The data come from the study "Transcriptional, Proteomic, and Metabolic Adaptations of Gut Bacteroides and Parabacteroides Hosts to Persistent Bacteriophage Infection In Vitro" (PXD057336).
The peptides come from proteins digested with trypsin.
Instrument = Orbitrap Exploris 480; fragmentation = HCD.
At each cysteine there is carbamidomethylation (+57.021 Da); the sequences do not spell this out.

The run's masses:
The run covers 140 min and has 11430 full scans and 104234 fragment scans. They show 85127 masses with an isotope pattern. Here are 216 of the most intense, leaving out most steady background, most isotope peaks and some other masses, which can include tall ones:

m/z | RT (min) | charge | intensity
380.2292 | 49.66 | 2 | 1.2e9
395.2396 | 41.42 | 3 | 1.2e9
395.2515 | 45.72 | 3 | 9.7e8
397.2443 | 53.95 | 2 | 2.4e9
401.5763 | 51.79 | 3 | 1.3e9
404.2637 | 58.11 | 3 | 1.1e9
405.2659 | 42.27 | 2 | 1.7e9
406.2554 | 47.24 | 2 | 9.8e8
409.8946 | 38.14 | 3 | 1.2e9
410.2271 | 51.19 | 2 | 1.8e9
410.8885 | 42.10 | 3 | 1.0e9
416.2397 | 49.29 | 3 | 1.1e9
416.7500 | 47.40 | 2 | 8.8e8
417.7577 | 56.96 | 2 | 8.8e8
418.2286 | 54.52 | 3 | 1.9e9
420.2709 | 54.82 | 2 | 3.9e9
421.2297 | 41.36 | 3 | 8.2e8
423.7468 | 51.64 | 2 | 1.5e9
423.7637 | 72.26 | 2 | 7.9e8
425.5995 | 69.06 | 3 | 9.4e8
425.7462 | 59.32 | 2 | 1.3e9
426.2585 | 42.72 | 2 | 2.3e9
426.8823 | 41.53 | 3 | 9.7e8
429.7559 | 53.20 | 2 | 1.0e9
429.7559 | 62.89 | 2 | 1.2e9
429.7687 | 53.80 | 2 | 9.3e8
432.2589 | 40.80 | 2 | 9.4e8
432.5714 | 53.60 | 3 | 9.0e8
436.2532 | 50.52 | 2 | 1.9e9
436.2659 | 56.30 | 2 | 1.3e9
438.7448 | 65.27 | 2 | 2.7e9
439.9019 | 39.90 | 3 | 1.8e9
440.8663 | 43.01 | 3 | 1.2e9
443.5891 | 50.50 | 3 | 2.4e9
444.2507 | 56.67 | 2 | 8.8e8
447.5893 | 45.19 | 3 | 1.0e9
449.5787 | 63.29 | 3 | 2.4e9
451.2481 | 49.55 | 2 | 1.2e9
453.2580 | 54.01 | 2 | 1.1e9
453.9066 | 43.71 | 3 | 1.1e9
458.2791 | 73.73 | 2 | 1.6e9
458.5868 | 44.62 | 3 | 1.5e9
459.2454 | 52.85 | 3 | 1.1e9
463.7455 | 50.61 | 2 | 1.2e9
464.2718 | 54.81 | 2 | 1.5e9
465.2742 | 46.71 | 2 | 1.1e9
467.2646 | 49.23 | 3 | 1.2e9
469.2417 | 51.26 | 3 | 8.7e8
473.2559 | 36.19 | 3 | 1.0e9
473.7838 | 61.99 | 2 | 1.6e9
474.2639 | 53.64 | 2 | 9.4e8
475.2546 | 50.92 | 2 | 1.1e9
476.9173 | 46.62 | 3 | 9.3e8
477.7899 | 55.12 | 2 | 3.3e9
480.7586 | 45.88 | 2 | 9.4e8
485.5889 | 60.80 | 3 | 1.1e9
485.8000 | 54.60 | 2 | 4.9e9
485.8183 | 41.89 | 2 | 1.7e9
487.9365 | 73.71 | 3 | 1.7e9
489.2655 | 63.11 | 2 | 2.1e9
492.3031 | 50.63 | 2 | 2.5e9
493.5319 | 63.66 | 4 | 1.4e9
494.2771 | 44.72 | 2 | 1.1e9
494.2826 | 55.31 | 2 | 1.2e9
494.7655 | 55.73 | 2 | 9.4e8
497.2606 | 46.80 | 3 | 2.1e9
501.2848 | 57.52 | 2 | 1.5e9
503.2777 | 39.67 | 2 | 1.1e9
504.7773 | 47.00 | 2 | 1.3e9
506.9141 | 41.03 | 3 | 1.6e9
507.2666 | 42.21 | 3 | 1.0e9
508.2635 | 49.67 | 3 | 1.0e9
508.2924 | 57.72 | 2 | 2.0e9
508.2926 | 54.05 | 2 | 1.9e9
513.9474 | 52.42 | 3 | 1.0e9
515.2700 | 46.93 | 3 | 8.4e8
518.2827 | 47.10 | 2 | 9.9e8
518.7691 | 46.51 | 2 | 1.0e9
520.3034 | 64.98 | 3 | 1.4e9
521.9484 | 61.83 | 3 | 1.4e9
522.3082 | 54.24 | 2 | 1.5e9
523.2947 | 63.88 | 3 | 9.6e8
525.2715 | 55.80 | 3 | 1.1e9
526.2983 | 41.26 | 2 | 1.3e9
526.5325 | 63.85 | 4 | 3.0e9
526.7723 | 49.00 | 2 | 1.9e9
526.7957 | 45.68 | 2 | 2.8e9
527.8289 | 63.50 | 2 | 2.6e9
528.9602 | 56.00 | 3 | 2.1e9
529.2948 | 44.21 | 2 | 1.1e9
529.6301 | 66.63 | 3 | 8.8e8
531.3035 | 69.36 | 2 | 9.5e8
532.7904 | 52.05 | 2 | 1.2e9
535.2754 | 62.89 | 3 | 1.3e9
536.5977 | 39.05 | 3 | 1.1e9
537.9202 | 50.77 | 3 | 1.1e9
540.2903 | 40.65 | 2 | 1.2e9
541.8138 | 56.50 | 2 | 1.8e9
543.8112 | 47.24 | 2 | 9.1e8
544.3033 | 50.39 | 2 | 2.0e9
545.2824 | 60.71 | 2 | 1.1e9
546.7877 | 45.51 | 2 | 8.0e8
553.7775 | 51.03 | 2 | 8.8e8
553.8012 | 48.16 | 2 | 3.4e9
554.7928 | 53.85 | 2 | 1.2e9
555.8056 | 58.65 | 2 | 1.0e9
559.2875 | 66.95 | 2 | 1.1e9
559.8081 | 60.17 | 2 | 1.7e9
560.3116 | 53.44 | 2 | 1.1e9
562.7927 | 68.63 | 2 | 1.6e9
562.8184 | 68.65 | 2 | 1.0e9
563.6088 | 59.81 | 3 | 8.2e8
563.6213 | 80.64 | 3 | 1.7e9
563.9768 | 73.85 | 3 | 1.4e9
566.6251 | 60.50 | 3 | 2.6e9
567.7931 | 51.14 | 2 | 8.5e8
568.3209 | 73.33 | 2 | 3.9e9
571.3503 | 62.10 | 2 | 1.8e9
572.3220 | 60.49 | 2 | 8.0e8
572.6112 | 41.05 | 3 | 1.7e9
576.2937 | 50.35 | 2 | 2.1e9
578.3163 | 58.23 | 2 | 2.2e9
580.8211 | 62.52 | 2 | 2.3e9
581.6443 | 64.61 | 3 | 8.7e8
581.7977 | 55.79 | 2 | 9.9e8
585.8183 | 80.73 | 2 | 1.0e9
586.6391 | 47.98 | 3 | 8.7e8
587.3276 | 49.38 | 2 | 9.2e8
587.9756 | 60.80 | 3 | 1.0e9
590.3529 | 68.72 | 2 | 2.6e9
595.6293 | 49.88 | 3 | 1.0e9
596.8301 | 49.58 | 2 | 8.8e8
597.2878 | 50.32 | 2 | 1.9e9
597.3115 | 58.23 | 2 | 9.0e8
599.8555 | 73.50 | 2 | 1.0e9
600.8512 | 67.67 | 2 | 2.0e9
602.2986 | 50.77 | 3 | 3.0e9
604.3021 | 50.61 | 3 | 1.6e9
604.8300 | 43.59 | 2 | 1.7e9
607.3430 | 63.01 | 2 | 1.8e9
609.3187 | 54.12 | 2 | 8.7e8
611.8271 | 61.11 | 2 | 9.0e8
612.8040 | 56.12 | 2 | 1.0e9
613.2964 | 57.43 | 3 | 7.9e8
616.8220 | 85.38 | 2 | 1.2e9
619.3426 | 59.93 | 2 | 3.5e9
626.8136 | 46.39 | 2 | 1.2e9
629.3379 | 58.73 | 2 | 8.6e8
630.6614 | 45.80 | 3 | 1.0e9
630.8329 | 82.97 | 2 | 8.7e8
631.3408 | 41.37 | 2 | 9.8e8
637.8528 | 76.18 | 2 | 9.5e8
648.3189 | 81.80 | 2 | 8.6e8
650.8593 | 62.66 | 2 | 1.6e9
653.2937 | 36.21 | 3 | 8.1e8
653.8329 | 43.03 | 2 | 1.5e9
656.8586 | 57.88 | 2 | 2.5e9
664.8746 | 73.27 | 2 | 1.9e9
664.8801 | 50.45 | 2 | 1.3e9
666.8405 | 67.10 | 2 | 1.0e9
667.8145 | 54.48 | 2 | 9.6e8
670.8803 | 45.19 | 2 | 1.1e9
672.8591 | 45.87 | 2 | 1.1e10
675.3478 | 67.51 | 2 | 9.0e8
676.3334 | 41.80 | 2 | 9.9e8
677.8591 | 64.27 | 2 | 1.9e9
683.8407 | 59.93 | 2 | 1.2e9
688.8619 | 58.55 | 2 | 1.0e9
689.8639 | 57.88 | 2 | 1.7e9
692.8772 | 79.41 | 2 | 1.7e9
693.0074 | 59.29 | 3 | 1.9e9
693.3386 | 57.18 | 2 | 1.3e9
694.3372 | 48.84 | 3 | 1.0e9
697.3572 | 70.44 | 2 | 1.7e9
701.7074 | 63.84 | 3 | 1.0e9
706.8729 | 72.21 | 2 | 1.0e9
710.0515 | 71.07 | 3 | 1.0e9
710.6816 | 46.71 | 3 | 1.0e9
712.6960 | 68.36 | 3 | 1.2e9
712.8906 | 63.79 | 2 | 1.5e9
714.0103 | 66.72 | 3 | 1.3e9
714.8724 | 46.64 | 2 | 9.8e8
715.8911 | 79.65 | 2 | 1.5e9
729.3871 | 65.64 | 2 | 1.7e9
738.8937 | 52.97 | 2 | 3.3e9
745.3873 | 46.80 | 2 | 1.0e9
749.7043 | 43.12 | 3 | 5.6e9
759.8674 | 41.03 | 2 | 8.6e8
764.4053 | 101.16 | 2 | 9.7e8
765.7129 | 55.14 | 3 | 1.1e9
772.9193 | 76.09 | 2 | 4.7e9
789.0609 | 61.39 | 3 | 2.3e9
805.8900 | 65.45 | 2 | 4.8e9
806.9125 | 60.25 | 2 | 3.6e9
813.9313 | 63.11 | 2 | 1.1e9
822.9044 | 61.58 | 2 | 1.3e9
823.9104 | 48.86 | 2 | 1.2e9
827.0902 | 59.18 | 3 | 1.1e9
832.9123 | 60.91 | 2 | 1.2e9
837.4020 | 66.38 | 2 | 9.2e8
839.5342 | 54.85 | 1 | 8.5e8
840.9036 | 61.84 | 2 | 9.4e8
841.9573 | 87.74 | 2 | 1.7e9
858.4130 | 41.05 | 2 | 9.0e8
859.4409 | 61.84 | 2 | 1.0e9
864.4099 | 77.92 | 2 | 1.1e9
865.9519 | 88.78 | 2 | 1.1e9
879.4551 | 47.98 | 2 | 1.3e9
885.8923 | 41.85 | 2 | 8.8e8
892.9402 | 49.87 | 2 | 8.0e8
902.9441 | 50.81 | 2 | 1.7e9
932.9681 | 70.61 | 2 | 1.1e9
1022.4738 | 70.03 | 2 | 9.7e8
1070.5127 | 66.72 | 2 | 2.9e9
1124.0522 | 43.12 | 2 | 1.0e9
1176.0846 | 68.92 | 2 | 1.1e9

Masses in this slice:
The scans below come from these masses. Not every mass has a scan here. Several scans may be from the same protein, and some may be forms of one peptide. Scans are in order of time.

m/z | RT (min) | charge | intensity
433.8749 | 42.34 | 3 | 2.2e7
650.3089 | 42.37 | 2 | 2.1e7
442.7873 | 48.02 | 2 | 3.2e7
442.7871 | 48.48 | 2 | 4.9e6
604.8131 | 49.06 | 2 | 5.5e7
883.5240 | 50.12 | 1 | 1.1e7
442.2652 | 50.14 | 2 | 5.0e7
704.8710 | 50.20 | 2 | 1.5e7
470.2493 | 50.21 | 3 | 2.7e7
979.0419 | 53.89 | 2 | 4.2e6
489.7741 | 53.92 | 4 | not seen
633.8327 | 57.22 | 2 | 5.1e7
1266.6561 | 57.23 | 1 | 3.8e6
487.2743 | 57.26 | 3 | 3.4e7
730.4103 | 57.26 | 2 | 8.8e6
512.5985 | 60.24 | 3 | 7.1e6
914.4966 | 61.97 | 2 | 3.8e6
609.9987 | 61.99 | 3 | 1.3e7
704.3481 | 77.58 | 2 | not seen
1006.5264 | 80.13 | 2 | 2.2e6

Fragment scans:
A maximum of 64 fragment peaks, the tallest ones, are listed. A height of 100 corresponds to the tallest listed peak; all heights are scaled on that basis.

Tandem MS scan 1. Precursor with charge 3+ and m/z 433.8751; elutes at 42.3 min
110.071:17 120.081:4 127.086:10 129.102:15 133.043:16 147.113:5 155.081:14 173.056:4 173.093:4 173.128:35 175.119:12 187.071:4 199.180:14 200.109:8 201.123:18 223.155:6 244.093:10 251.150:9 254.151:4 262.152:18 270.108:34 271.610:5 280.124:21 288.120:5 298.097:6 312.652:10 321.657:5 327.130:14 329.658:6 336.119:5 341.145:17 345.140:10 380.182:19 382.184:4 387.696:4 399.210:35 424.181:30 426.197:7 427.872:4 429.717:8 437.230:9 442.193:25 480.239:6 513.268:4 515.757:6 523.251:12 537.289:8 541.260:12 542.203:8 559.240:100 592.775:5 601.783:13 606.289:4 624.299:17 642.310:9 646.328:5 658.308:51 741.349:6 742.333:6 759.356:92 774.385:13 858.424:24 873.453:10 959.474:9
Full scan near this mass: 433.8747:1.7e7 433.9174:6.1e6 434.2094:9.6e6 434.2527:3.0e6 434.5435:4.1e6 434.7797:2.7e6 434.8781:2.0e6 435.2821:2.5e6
Putative IDs:
  PGDATVTVCHSR 0.99
Assignments: 559.240 is y4, 759.356 is y6, 658.308 is y5, 399.210 is y3, 173.128 is internal TV-CO, 270.108 is b3, 424.181 is b5-H2O, 442.193 is b5, 858.424 is y7, 280.124 is y4²⁺, 380.182 is y6²⁺, 201.123 is internal TV, 262.152 is y2, 341.145 is b4, 110.071 is immonium H, 624.299 is b7-H2O, 133.043 is immonium C(cam), 155.081 is b2, 601.783 is y11²⁺, 523.251 is b6-H2O, 175.119 is y1, 541.260 is b6, 127.086 is a2, 244.093 is internal GDA, 345.140 is internal GDAT, 959.474 is y8, 642.310 is b7, 200.109 is y3²⁺, 429.717 is y7²⁺, 329.658 is y5²⁺, 742.333 is y6-NH3, 515.757 is y9²⁺, 741.349 is y6-H2O, 298.097 is internal CH, 480.239 is y8²⁺, 288.120 is internal DAT, 271.610 is y4-NH3²⁺, 592.775 is y11-H2O²⁺, 173.093 is internal AT, 173.056 is internal GD, 513.268 is a6, 382.184 is y3-NH3, 427.872 is precursor-H2O³⁺, 187.071 is internal DA

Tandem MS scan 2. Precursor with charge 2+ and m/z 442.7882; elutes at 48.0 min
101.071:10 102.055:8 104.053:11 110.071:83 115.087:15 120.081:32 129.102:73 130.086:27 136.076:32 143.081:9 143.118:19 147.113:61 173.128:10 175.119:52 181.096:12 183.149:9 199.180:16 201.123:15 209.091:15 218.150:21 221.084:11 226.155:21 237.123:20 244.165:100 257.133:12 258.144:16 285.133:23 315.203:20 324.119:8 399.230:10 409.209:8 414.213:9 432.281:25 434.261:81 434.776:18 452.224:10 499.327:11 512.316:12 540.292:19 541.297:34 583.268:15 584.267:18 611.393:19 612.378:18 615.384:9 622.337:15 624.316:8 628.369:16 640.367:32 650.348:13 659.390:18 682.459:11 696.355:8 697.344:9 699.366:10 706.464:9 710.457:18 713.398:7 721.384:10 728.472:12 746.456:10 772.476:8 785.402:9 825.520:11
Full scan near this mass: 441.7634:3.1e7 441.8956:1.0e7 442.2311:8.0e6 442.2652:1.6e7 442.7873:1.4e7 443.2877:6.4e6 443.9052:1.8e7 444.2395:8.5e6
Putative IDs:
  RLELVVR 0.90
Assignments: 175.119 is y1, 611.393 is b5, 710.457 is b6, 512.316 is b4, 728.472 is y6, 682.459 is a6, 399.230 is b3, 615.384 is y5, 102.055 is immonium E

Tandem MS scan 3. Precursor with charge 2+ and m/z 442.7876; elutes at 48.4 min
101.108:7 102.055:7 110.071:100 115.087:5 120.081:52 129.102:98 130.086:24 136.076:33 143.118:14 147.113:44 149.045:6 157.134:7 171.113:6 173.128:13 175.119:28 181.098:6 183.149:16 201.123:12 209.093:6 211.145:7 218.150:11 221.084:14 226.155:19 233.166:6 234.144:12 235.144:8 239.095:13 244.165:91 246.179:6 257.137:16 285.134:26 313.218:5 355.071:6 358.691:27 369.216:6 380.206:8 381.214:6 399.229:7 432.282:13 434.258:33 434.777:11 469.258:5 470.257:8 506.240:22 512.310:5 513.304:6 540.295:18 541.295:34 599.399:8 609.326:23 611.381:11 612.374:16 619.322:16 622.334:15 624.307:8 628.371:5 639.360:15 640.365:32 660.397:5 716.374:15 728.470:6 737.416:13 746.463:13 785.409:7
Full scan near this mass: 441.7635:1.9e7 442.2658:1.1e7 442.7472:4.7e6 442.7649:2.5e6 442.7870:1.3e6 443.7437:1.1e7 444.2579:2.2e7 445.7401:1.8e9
Same precursor as scan 2 and at about the same time. The peaks in common include that scan's b3, b4, b5, y1 and y6.
Putative IDs:
  RLELVVR 0.90
Assignments: 175.119 is y1, 611.381 is b5, 399.229 is b3, 102.055 is immonium E, 381.214 is b3-H2O, 728.470 is y6, 512.310 is b4

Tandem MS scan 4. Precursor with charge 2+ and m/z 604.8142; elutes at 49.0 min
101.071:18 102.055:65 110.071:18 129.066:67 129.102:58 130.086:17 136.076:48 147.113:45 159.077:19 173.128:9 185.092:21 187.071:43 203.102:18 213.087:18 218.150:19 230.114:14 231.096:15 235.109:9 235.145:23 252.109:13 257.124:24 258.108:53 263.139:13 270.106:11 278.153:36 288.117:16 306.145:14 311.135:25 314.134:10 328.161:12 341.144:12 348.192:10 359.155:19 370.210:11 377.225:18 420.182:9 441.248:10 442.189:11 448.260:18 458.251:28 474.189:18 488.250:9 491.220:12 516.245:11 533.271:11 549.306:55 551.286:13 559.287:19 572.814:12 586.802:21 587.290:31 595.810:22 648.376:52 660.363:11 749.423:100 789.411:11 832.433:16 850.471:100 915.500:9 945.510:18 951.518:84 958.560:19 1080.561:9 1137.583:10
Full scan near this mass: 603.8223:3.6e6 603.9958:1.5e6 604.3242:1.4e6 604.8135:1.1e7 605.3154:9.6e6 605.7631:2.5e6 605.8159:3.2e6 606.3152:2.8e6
Putative IDs:
  AGETTTVTAVMK 0.99
Assignments: 850.471 is y8, 749.423 is y7, 951.518 is y9, 129.066 is b2, 102.055 is immonium E, 129.102 is y1-H2O, 549.306 is y5, 258.108 is b3, 648.376 is y6, 147.113 is y1, 187.071 is internal GE, 278.153 is y2, 595.810 is precursor-H2O²⁺, 185.092 is internal TT-H2O, 359.155 is b4, 159.077 is internal GE-CO, 101.071 is a2, 448.260 is y4, 377.225 is y3, 213.087 is internal ET-H2O, 203.102 is internal TT, 130.086 is y1-NH3, 288.117 is internal GET, 231.096 is internal ET, 230.114 is a3, 341.144 is b4-H2O, 270.106 is internal GET-H2O, 442.189 is b5-H2O, 1137.583 is y11, 1080.561 is y10

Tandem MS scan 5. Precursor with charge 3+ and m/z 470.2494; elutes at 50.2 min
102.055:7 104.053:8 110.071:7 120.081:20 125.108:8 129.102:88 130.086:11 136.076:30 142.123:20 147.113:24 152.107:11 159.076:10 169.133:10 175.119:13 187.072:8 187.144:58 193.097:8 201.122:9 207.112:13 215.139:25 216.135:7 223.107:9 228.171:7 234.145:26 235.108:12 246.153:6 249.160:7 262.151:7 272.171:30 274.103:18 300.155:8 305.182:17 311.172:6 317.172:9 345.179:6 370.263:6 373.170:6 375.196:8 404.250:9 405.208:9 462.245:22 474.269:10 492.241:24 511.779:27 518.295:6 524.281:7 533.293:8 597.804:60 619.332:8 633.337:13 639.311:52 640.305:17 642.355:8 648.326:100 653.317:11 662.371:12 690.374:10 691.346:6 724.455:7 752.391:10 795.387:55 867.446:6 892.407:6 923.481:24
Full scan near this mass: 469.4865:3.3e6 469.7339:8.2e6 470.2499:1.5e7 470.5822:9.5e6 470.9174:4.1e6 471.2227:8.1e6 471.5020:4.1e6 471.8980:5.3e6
Putative IDs:
  LTGDVKFDEVASK 0.99
Assignments: 648.326 is y6, 129.102 is y1-H2O, 597.804 is y11²⁺, 187.144 is a2, 795.387 is y7, 511.779 is y9²⁺, 234.145 is y2, 215.139 is b2, 923.481 is y8, 147.113 is y1, 462.245 is y8²⁺, 120.081 is immonium F, 274.103 is internal TGD, 305.182 is y3, 130.086 is y1-NH3, 159.076 is internal TG, 404.250 is y4, 533.293 is y5, 216.135 is y2-H2O, 228.171 is internal VK, 102.055 is immonium E, 373.170 is internal TGDV
Likely co-fragmented peptide: ADIFTESR/2 at m/z 469.74, with 175.119 is y1, 187.072 is b2, 262.151 is y2, 300.155 is b3, 492.241 is y4, 639.311 is y5, 752.391 is y6

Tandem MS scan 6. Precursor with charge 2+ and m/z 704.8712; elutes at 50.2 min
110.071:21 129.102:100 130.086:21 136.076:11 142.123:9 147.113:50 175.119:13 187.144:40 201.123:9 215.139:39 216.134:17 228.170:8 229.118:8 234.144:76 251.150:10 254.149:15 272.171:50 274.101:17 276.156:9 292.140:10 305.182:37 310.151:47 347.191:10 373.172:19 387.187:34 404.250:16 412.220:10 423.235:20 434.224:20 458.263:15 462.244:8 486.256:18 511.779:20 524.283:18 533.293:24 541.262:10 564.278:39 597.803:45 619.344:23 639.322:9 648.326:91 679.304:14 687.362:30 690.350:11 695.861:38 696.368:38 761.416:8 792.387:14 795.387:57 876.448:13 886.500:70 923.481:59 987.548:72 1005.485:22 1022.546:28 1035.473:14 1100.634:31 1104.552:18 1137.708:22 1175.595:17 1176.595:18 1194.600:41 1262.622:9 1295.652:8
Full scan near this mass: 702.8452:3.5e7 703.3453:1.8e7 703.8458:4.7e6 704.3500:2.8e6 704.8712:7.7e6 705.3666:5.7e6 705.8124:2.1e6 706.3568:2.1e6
Same neutral mass as scan 5, in a different charge state and at about the same time. Recurring here: that scan's y3, y4, y5, y7, y8, y8²⁺, y9²⁺ and y11²⁺.
Putative IDs:
  LTGDVKFDEVASK 0.99
Assignments: 129.102 is y1-H2O, 234.144 is y2, 923.481 is y8, 795.387 is y7, 147.113 is y1, 597.803 is y11²⁺, 1194.600 is y11, 187.144 is a2, 215.139 is b2, 696.368 is precursor-H2O²⁺ M+1, 695.861 is precursor-H2O²⁺, 305.182 is y3, 387.187 is b4, 1022.546 is y9, 533.293 is y5, 1005.485 is b9, 130.086 is y1-NH3, 511.779 is y9²⁺, 373.172 is internal TGDV, 486.256 is b5, 1104.552 is b10, 1176.595 is y11-H2O, 1175.595 is b11, 216.134 is y2-H2O, 274.101 is internal TGD, 404.250 is y4, 458.263 is a5, 254.149 is b3-H2O, 876.448 is b8, 639.322 is y12-H2O²⁺, 201.123 is internal EV-CO, 1262.622 is b12, 462.244 is y8²⁺, 229.118 is internal EV, 1295.652 is y12, 761.416 is b7, 228.170 is internal VK
Likely co-fragmented peptide: ATHITPVATLTER/2 at m/z 705.39, with 175.119 is y1, 310.151 is b3, 423.235 is b4, 524.283 is b5, 619.344 is y5, 886.500 is y8, 987.548 is y9, 1100.634 is y10

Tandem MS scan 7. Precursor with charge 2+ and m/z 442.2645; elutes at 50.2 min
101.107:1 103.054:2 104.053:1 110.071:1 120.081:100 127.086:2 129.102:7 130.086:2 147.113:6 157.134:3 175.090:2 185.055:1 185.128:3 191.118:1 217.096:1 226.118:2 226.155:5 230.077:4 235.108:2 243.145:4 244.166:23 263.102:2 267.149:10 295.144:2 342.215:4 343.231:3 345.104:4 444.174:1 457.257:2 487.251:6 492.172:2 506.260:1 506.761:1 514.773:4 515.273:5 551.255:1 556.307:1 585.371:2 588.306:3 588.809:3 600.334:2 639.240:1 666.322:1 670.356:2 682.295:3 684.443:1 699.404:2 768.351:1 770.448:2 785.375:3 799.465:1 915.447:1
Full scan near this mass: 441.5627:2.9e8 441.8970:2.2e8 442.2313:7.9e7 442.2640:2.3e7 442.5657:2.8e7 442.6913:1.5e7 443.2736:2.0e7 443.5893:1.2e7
Putative IDs:
  LAVLPNEK 0.90
Assignments: 129.102 is y1-H2O, 487.251 is y4, 147.113 is y1, 157.134 is a2, 185.128 is b2, 699.404 is y6, 600.334 is y5, 770.448 is y7, 130.086 is y1-NH3, 101.107 is immonium K
Likely co-fragmented peptide: FFDNDVNKVPK/3 at m/z 441.56, with 244.166 is y2, 295.144 is b2, 585.371 is y5, 639.240 is b5, 684.443 is y6, 799.465 is y7

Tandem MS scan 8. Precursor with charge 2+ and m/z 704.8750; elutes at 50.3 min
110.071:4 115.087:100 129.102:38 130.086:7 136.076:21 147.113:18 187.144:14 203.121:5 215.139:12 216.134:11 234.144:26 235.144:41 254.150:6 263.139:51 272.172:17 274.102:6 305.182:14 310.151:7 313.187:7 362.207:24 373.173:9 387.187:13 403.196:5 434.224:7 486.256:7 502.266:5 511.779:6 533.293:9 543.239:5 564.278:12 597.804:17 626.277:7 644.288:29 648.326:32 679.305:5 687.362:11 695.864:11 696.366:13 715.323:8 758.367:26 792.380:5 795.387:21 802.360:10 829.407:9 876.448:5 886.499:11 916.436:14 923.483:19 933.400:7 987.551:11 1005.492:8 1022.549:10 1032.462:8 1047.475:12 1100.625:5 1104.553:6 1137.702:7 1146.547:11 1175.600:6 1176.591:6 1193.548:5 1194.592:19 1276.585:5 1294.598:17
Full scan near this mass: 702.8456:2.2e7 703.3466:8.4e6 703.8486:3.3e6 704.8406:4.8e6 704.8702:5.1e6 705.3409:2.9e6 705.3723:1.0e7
Same precursor as scan 6 and at about the same time. Shared peaks include scan 6's y3, y5, y7, y8, y9, y9²⁺, y11 and y11²⁺.
Putative IDs:
  LTGDVKFDEVASK 0.90
Assignments: 129.102 is y1-H2O, 234.144 is y2, 795.387 is y7, 923.483 is y8, 1194.592 is y11, 147.113 is y1, 597.804 is y11²⁺, 187.144 is a2, 305.182 is y3, 387.187 is b4, 696.366 is precursor-H2O²⁺ M+1, 215.139 is b2, 695.864 is precursor-H2O²⁺, 216.134 is y2-H2O, 1022.549 is y9, 373.173 is internal TGDV, 533.293 is y5, 1005.492 is b9, 486.256 is b5, 130.086 is y1-NH3, 511.779 is y9²⁺, 1104.553 is b10, 254.150 is b3-H2O, 274.102 is internal TGD, 1176.591 is y11-H2O, 1175.600 is b11, 876.448 is b8
Likely co-fragmented peptide: ATHITPVATLTER/2 at m/z 705.39, with 310.151 is b3, 886.499 is y8, 987.551 is y9, 1100.625 is y10

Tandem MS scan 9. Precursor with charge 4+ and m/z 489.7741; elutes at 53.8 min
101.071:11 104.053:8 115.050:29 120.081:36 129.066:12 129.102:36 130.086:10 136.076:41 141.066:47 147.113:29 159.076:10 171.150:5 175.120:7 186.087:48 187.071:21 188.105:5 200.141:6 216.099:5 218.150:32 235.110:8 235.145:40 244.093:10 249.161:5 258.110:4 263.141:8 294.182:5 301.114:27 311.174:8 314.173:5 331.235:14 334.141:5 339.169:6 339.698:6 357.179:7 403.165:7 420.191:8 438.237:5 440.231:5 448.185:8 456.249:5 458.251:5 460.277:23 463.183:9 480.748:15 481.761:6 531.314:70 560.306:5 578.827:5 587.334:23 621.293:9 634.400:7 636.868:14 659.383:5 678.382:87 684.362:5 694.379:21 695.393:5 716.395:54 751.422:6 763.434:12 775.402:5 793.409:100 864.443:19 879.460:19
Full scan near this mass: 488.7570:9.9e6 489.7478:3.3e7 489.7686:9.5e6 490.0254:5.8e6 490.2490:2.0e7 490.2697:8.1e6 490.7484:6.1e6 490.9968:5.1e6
Putative IDs:
  EGAVVIDVGTTRVPDATKK 0.90
Assignments: 129.102 is y1-H2O, 147.113 is y1, 587.334 is y11²⁺, 187.071 is b2, 694.379 is y13²⁺, 636.868 is y12²⁺, 130.086 is y1-NH3, 159.076 is a2, 357.179 is b4, 339.169 is b4-H2O, 578.827 is y11-NH3²⁺, 684.362 is b7, 456.249 is b5, 659.383 is y6, 438.237 is b5-H2O, 258.110 is b3
Likely co-fragmented peptide: GGADFAEIAK/2 at m/z 489.75, with 115.050 is b2, 186.087 is b3, 218.150 is y2, 301.114 is b4, 331.235 is y3, 448.185 is b5, 460.277 is y4, 531.314 is y5, 678.382 is y6, 793.409 is y7

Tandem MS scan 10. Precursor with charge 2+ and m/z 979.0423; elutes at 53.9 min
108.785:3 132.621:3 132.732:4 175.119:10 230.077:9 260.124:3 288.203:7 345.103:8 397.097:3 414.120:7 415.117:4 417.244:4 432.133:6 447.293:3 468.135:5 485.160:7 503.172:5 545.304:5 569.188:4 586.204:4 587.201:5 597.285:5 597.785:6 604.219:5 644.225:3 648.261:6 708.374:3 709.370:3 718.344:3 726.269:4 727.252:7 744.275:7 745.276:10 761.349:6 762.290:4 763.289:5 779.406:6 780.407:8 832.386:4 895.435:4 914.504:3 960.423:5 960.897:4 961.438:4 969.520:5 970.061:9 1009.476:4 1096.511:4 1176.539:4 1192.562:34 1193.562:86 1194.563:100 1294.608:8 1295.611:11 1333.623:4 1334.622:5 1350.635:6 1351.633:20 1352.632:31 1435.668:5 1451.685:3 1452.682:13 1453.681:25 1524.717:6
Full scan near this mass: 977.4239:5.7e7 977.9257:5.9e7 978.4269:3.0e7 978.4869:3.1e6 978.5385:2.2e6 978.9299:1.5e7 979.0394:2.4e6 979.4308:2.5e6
Putative IDs:
  EGAVVIDVGTTRVPDATKK selected as M+1 0.60
  anything else 0.40
Assignments: 969.520 is precursor-H2O²⁺, 545.304 is y5-NH3, 447.293 is y4

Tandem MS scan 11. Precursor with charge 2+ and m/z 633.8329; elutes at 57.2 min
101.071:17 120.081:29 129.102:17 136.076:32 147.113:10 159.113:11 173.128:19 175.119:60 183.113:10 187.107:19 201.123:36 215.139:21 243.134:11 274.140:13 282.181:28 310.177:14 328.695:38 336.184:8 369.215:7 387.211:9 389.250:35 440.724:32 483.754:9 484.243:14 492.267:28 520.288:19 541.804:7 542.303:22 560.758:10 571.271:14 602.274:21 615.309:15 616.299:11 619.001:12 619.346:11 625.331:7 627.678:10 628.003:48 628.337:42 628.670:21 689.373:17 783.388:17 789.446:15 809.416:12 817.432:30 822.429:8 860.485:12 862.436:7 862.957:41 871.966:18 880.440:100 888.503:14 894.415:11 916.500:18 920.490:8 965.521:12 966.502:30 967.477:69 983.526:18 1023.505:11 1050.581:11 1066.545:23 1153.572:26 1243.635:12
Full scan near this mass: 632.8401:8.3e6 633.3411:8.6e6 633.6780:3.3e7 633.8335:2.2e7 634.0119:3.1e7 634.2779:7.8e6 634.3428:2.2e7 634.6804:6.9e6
Putative IDs:
  ISVSPGTSIDYK 0.99
Assignments: 880.440 is y8, 967.477 is y9, 201.123 is b2, 440.724 is y8²⁺, 136.076 is immonium Y, 282.181 is b3-H2O, 1153.572 is y11, 1066.545 is y10, 173.128 is a2, 129.102 is y1-H2O, 783.388 is y7, 484.243 is y9²⁺, 571.271 is internal PGTSID, 310.177 is y2, 274.140 is internal SVS, 147.113 is y1, 183.113 is b2-H2O, 862.436 is y8-H2O, 369.215 is b4-H2O
Likely co-fragmented peptide: RVGGATFQVPTEIRPDR/3 at m/z 633.68, with 175.119 is y1, 542.303 is b6, 689.373 is b7, 817.432 is b8, 916.500 is b9, 983.526 is y8

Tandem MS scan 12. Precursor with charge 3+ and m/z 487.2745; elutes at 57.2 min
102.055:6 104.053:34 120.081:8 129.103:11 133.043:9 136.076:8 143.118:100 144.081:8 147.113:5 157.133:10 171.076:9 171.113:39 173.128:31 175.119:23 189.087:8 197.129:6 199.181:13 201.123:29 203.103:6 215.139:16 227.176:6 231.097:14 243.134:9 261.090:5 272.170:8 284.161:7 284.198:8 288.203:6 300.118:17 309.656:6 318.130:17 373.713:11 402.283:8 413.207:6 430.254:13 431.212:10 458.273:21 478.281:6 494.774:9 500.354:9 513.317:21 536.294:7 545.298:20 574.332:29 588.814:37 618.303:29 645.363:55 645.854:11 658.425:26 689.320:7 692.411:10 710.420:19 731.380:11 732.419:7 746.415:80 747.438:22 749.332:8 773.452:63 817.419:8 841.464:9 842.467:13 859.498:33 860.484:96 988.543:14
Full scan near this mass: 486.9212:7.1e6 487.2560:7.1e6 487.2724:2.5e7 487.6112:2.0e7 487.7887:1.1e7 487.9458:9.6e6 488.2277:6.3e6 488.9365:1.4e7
Putative IDs:
  GLLSTEITAGDVKR 0.99
Assignments: 143.118 is a2, 746.415 is y7, 645.363 is y6, 171.113 is b2, 588.814 is y11²⁺, 859.498 is y8, 574.332 is y5, 175.119 is y1, 545.298 is y10²⁺, 300.118 is internal STE-H2O, 318.130 is internal STE, 215.139 is internal IT, 988.543 is y9, 231.097 is internal TE, 430.254 is y8²⁺, 199.181 is internal LL-CO, 842.467 is y8-NH3, 373.713 is y7²⁺, 431.212 is internal LSTE, 494.774 is y9²⁺, 171.076 is internal ST-H2O, 243.134 is internal EI, 402.283 is y3, 284.198 is b3, 189.087 is internal ST, 536.294 is y10-H2O²⁺, 102.055 is immonium E, 227.176 is internal LL, 197.129 is internal IT-H2O, 203.103 is internal TE-CO
Likely co-fragmented peptide: ISDGTLVLR/2 at m/z 487.29, with 201.123 is b2, 288.203 is y2, 500.354 is y4, 658.425 is y6, 773.452 is y7, 860.484 is y8

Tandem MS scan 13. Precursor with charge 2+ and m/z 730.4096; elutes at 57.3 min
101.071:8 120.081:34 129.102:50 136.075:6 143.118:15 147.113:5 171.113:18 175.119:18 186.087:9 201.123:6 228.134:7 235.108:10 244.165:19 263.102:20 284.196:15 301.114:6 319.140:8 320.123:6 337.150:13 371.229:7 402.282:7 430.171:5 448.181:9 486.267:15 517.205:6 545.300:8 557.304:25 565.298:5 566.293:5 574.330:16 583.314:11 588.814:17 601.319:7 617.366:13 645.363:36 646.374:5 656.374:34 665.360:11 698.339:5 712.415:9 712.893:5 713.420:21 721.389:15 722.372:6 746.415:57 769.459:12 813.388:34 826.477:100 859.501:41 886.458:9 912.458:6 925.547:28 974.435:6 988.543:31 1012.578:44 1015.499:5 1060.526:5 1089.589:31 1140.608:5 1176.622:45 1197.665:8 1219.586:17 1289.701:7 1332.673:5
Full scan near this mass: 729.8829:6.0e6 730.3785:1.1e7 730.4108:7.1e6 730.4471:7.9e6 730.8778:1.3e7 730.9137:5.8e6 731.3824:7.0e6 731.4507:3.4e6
Same neutral mass as scan 12, at another charge and at about the same time. The peaks in common include that scan's y3, y5, y6, y7, y8, y9, y10²⁺ and y11²⁺.
Putative IDs:
  GLLSTEITAGDVKR 0.99
Assignments: 746.415 is y7, 1176.622 is y11, 859.501 is y8, 645.363 is y6, 1089.589 is y10, 988.543 is y9, 557.304 is y5-NH3, 171.113 is b2, 175.119 is y1, 588.814 is y11²⁺, 574.330 is y5, 143.118 is a2, 284.196 is b3, 583.314 is b6-H2O, 545.300 is y10²⁺, 371.229 is b4, 1289.701 is y12, 601.319 is b6, 402.282 is y3
Likely co-fragmented peptide: FNGQSVGIVANQPK/2 at m/z 729.88, with 147.113 is y1, 244.165 is y2, 319.140 is b3, 486.267 is y4, 656.374 is y6, 769.459 is y7, 826.477 is y8, 925.547 is y9, 1012.578 is y10, 1197.665 is y12

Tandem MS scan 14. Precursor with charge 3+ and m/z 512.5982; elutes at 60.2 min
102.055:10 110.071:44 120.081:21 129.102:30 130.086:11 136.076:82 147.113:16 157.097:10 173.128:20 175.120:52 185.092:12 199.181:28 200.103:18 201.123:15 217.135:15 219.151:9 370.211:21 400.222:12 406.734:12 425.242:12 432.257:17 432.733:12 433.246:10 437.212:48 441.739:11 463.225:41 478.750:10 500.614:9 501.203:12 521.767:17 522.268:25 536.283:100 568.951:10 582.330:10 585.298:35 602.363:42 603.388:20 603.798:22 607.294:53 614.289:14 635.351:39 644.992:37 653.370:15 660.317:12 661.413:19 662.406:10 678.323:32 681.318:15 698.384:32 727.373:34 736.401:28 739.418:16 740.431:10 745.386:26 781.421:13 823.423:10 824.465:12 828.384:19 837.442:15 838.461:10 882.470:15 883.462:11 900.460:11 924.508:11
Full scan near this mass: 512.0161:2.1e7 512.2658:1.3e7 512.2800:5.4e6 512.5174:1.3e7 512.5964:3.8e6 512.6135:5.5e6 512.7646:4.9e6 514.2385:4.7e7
Putative IDs:
  KALPGDYIATMEAR 0.90
Assignments: 136.076 is immonium Y, 607.294 is y5, 175.120 is y1, 727.373 is b7-H2O, 678.323 is y6, 745.386 is b7, 660.317 is y6-H2O, 102.055 is immonium E, 582.330 is b6
Likely co-fragmented peptide: KAQEAGITTVVFDR/3 at m/z 512.28, with 536.283 is y4, 585.298 is b6, 635.351 is y5, 698.384 is b7, 736.401 is y6

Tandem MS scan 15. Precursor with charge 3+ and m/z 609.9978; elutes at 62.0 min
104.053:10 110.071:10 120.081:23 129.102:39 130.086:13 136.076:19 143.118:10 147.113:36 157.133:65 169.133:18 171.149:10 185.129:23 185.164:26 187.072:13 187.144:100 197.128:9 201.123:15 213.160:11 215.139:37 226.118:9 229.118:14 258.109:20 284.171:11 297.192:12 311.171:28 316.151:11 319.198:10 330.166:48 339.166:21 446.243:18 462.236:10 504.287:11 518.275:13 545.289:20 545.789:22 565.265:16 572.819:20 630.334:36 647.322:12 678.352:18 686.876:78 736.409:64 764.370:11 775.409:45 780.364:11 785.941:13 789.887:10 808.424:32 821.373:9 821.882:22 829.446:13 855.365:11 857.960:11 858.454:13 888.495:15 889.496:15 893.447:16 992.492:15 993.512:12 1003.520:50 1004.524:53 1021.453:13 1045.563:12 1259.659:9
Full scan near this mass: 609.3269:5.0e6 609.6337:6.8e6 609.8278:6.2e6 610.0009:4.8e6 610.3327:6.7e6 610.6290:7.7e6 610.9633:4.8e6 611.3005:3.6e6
Relative to scan 9, this peptide measures about 128.10 Da lighter. Shared peaks include that scan's b2, b3 and y1. Shifted by that mass, divided by the ion's charge: that scan's y12²⁺ to 572.819 (y11²⁺ here).
Putative IDs:
  EGAVVIDVGTTRVPDATK 0.98
Assignments: 686.876 is y13²⁺, 736.409 is y14²⁺, 129.102 is y1-H2O, 147.113 is y1, 339.166 is b4-H2O, 572.819 is y11²⁺, 258.109 is b3, 187.072 is b2, 130.086 is y1-NH3, 785.941 is y15²⁺, 1045.563 is y10, 319.198 is y3, 1259.659 is y12
Likely co-fragmented peptide: TLDISAVSFHK/2 at m/z 609.33, with 215.139 is b2, 284.171 is y2, 330.166 is b3, 518.275 is y4, 775.409 is y7, 888.495 is y8, 1003.520 is y9

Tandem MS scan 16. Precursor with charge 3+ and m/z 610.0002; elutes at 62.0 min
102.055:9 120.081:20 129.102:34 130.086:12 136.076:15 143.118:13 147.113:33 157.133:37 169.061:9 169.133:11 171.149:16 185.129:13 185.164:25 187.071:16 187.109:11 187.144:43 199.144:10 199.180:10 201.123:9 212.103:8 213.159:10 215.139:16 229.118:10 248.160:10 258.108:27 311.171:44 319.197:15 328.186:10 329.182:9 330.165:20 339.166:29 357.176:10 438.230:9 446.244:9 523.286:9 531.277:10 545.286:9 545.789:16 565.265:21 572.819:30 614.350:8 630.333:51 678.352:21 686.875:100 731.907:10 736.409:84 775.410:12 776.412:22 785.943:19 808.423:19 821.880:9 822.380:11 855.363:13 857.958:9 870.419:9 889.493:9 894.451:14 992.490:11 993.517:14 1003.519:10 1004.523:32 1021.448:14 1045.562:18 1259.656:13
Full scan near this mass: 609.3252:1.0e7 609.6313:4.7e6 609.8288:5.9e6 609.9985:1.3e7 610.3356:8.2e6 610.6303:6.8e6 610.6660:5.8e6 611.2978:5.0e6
Same precursor as scan 15 and at about the same time. The peaks in common include that scan's y1, y3, y10, y11²⁺, y12, y13²⁺, y14²⁺ and y15²⁺.
Putative IDs:
  EGAVVIDVGTTRVPDATK 0.99
Assignments: 686.875 is y13²⁺, 736.409 is y14²⁺, 129.102 is y1-H2O, 147.113 is y1, 572.819 is y11²⁺, 339.166 is b4-H2O, 258.108 is b3, 185.164 is internal VI-CO, 785.943 is y15²⁺, 1045.562 is y10, 187.071 is b2, 319.197 is y3, 1259.656 is y12, 130.086 is y1-NH3, 213.159 is internal VI, 357.176 is b4, 248.160 is y2, 531.277 is y5, 229.118 is internal ID, 102.055 is a1, 201.123 is internal ID-CO, 329.182 is a4, 438.230 is b5-H2O, 169.061 is b2-H2O, 523.286 is y10²⁺
Likely co-fragmented peptide: VVEHECTPSILGM[+15.9949]VDK/3 at m/z 610.63, with 199.144 is b2, 328.186 is b3, 565.265 is y5, 678.352 is y6, 855.363 is b7

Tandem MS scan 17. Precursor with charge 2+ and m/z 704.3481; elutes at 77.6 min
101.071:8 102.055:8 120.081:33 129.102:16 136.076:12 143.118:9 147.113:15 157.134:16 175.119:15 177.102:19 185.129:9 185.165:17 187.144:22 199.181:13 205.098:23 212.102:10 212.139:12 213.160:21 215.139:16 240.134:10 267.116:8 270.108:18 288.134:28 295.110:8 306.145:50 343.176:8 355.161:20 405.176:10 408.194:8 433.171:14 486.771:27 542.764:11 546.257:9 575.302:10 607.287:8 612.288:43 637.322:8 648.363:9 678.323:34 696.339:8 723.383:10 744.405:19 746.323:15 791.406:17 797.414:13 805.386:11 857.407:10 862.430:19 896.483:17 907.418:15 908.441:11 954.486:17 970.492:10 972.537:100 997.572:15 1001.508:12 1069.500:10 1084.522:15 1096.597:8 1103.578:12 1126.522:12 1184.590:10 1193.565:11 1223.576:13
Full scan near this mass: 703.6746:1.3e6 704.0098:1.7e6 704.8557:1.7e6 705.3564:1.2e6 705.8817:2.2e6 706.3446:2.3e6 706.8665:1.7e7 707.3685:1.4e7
Relative to scan 14, the neutral mass is about 128.09 Da lighter. Shared peaks include scan 14's y1, y5 and y6.
Putative IDs:
  ALPGDYIATMEAR 0.99
Assignments: 612.288 is y11²⁺, 678.323 is y6, 791.406 is y7, 157.134 is a2, 175.119 is y1, 1223.576 is y11, 1126.522 is y10, 136.076 is immonium Y, 1069.500 is y9, 185.129 is b2, 607.287 is y5, 102.055 is immonium E

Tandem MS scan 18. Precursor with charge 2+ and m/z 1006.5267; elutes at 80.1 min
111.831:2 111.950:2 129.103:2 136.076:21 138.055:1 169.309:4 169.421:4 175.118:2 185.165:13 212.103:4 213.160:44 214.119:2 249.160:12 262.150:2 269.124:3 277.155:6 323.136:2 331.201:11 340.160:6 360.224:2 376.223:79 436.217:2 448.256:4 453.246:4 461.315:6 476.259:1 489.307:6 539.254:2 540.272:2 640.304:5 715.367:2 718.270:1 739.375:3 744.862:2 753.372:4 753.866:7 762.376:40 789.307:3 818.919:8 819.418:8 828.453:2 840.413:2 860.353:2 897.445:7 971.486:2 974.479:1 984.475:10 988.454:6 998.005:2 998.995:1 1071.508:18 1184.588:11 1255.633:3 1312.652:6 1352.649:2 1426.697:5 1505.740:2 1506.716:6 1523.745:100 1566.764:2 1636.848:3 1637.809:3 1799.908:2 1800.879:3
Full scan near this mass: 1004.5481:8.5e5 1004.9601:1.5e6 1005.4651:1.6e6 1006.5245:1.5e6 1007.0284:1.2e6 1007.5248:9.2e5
Putative IDs:
  VIYIPNGALSSGTVTNYSR 0.99
Assignments: 1523.745 is y15, 376.223 is b3, 213.160 is b2, 762.376 is y15²⁺, 136.076 is immonium Y, 1071.508 is y10, 185.165 is a2, 249.160 is internal IY-CO, 1184.588 is y11, 984.475 is y9, 819.418 is y16²⁺ M+1, 818.919 is y16²⁺, 753.866 is y15-NH3²⁺, 897.445 is y8, 461.315 is a4, 1312.652 is y13, 340.160 is internal PNGA, 1506.716 is y15-NH3, 489.307 is b4, 277.155 is internal IY, 640.304 is y5, 1426.697 is y14, 453.246 is internal PNGAL, 753.372 is y15-H2O²⁺, 212.103 is internal PN, 1255.633 is y12, 1636.848 is y16, 269.124 is internal PNG, 739.375 is y6, 998.005 is precursor-NH3²⁺, 175.118 is y1, 539.254 is y4, 1505.740 is y15-H2O, 262.150 is y2, 1799.908 is y17, 828.453 is b8, 840.413 is y7

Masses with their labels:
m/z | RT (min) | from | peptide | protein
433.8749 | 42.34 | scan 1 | PGDATVTVCHSR | folD
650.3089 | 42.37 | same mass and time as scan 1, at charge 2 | PGDATVTVCHSR | folD
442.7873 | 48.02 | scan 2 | RLELVVR | Alpha-galactosidase NEW3 domain-containing protein (A0A3E4L158)
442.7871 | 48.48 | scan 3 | RLELVVR | Alpha-galactosidase NEW3 domain-containing protein (A0A3E4L158)
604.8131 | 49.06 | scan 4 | AGETTTVTAVMK | Alpha-galactosidase NEW3 domain-containing protein (A0A3E4L158)
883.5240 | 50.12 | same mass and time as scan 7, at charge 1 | LAVLPNEK | Alpha-galactosidase NEW3 domain-containing protein (A0A3E4L158)
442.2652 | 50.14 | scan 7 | LAVLPNEK | Alpha-galactosidase NEW3 domain-containing protein (A0A3E4L158)
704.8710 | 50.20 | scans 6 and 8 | LTGDVKFDEVASK | folD
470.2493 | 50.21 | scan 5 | LTGDVKFDEVASK | folD
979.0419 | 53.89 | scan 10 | EGAVVIDVGTTRVPDATKK selected as M+1 (uncertain) | folD, if the peptide is right
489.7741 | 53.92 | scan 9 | EGAVVIDVGTTRVPDATKK | folD
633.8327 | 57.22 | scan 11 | ISVSPGTSIDYK | Alpha-galactosidase NEW3 domain-containing protein (A0A3E4L158)
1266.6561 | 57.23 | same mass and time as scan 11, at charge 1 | ISVSPGTSIDYK | Alpha-galactosidase NEW3 domain-containing protein (A0A3E4L158)
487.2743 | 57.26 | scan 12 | GLLSTEITAGDVKR | Alpha-galactosidase NEW3 domain-containing protein (A0A3E4L158)
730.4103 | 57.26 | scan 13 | GLLSTEITAGDVKR | Alpha-galactosidase NEW3 domain-containing protein (A0A3E4L158)
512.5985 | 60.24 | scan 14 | KALPGDYIATMEAR | Alpha-galactosidase NEW3 domain-containing protein (A0A3E4L158)
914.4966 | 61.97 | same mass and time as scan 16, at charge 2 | EGAVVIDVGTTRVPDATK | folD
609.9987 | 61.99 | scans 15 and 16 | EGAVVIDVGTTRVPDATK | folD
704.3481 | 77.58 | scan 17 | ALPGDYIATMEAR | Alpha-galactosidase NEW3 domain-containing protein (A0A3E4L158)
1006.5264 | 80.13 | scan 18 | VIYIPNGALSSGTVTNYSR | Mechanosensitive ion channel family protein (A0AB37MBP5)

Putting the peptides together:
- Scans 1, 5, 6, 8, 9, 15 and 16: 4 peptides of Bifunctional protein FolD (folD, A0A3E4KY90, Bacteroides intestinalis). These scans cover residues 183-194, 225-243 and 248-260 of its 293 residues. Scan 10 may belong here too.
- Scans 2, 3, 4, 7, 11, 12, 13, 14 and 17: 7 peptides of Alpha-galactosidase NEW3 domain-containing protein (DWX27_05230, A0A3E4L158, Bacteroides intestinalis). These scans cover residues 41-52, 90-97, 256-275, 309-320 and 324-337 of its 382 residues.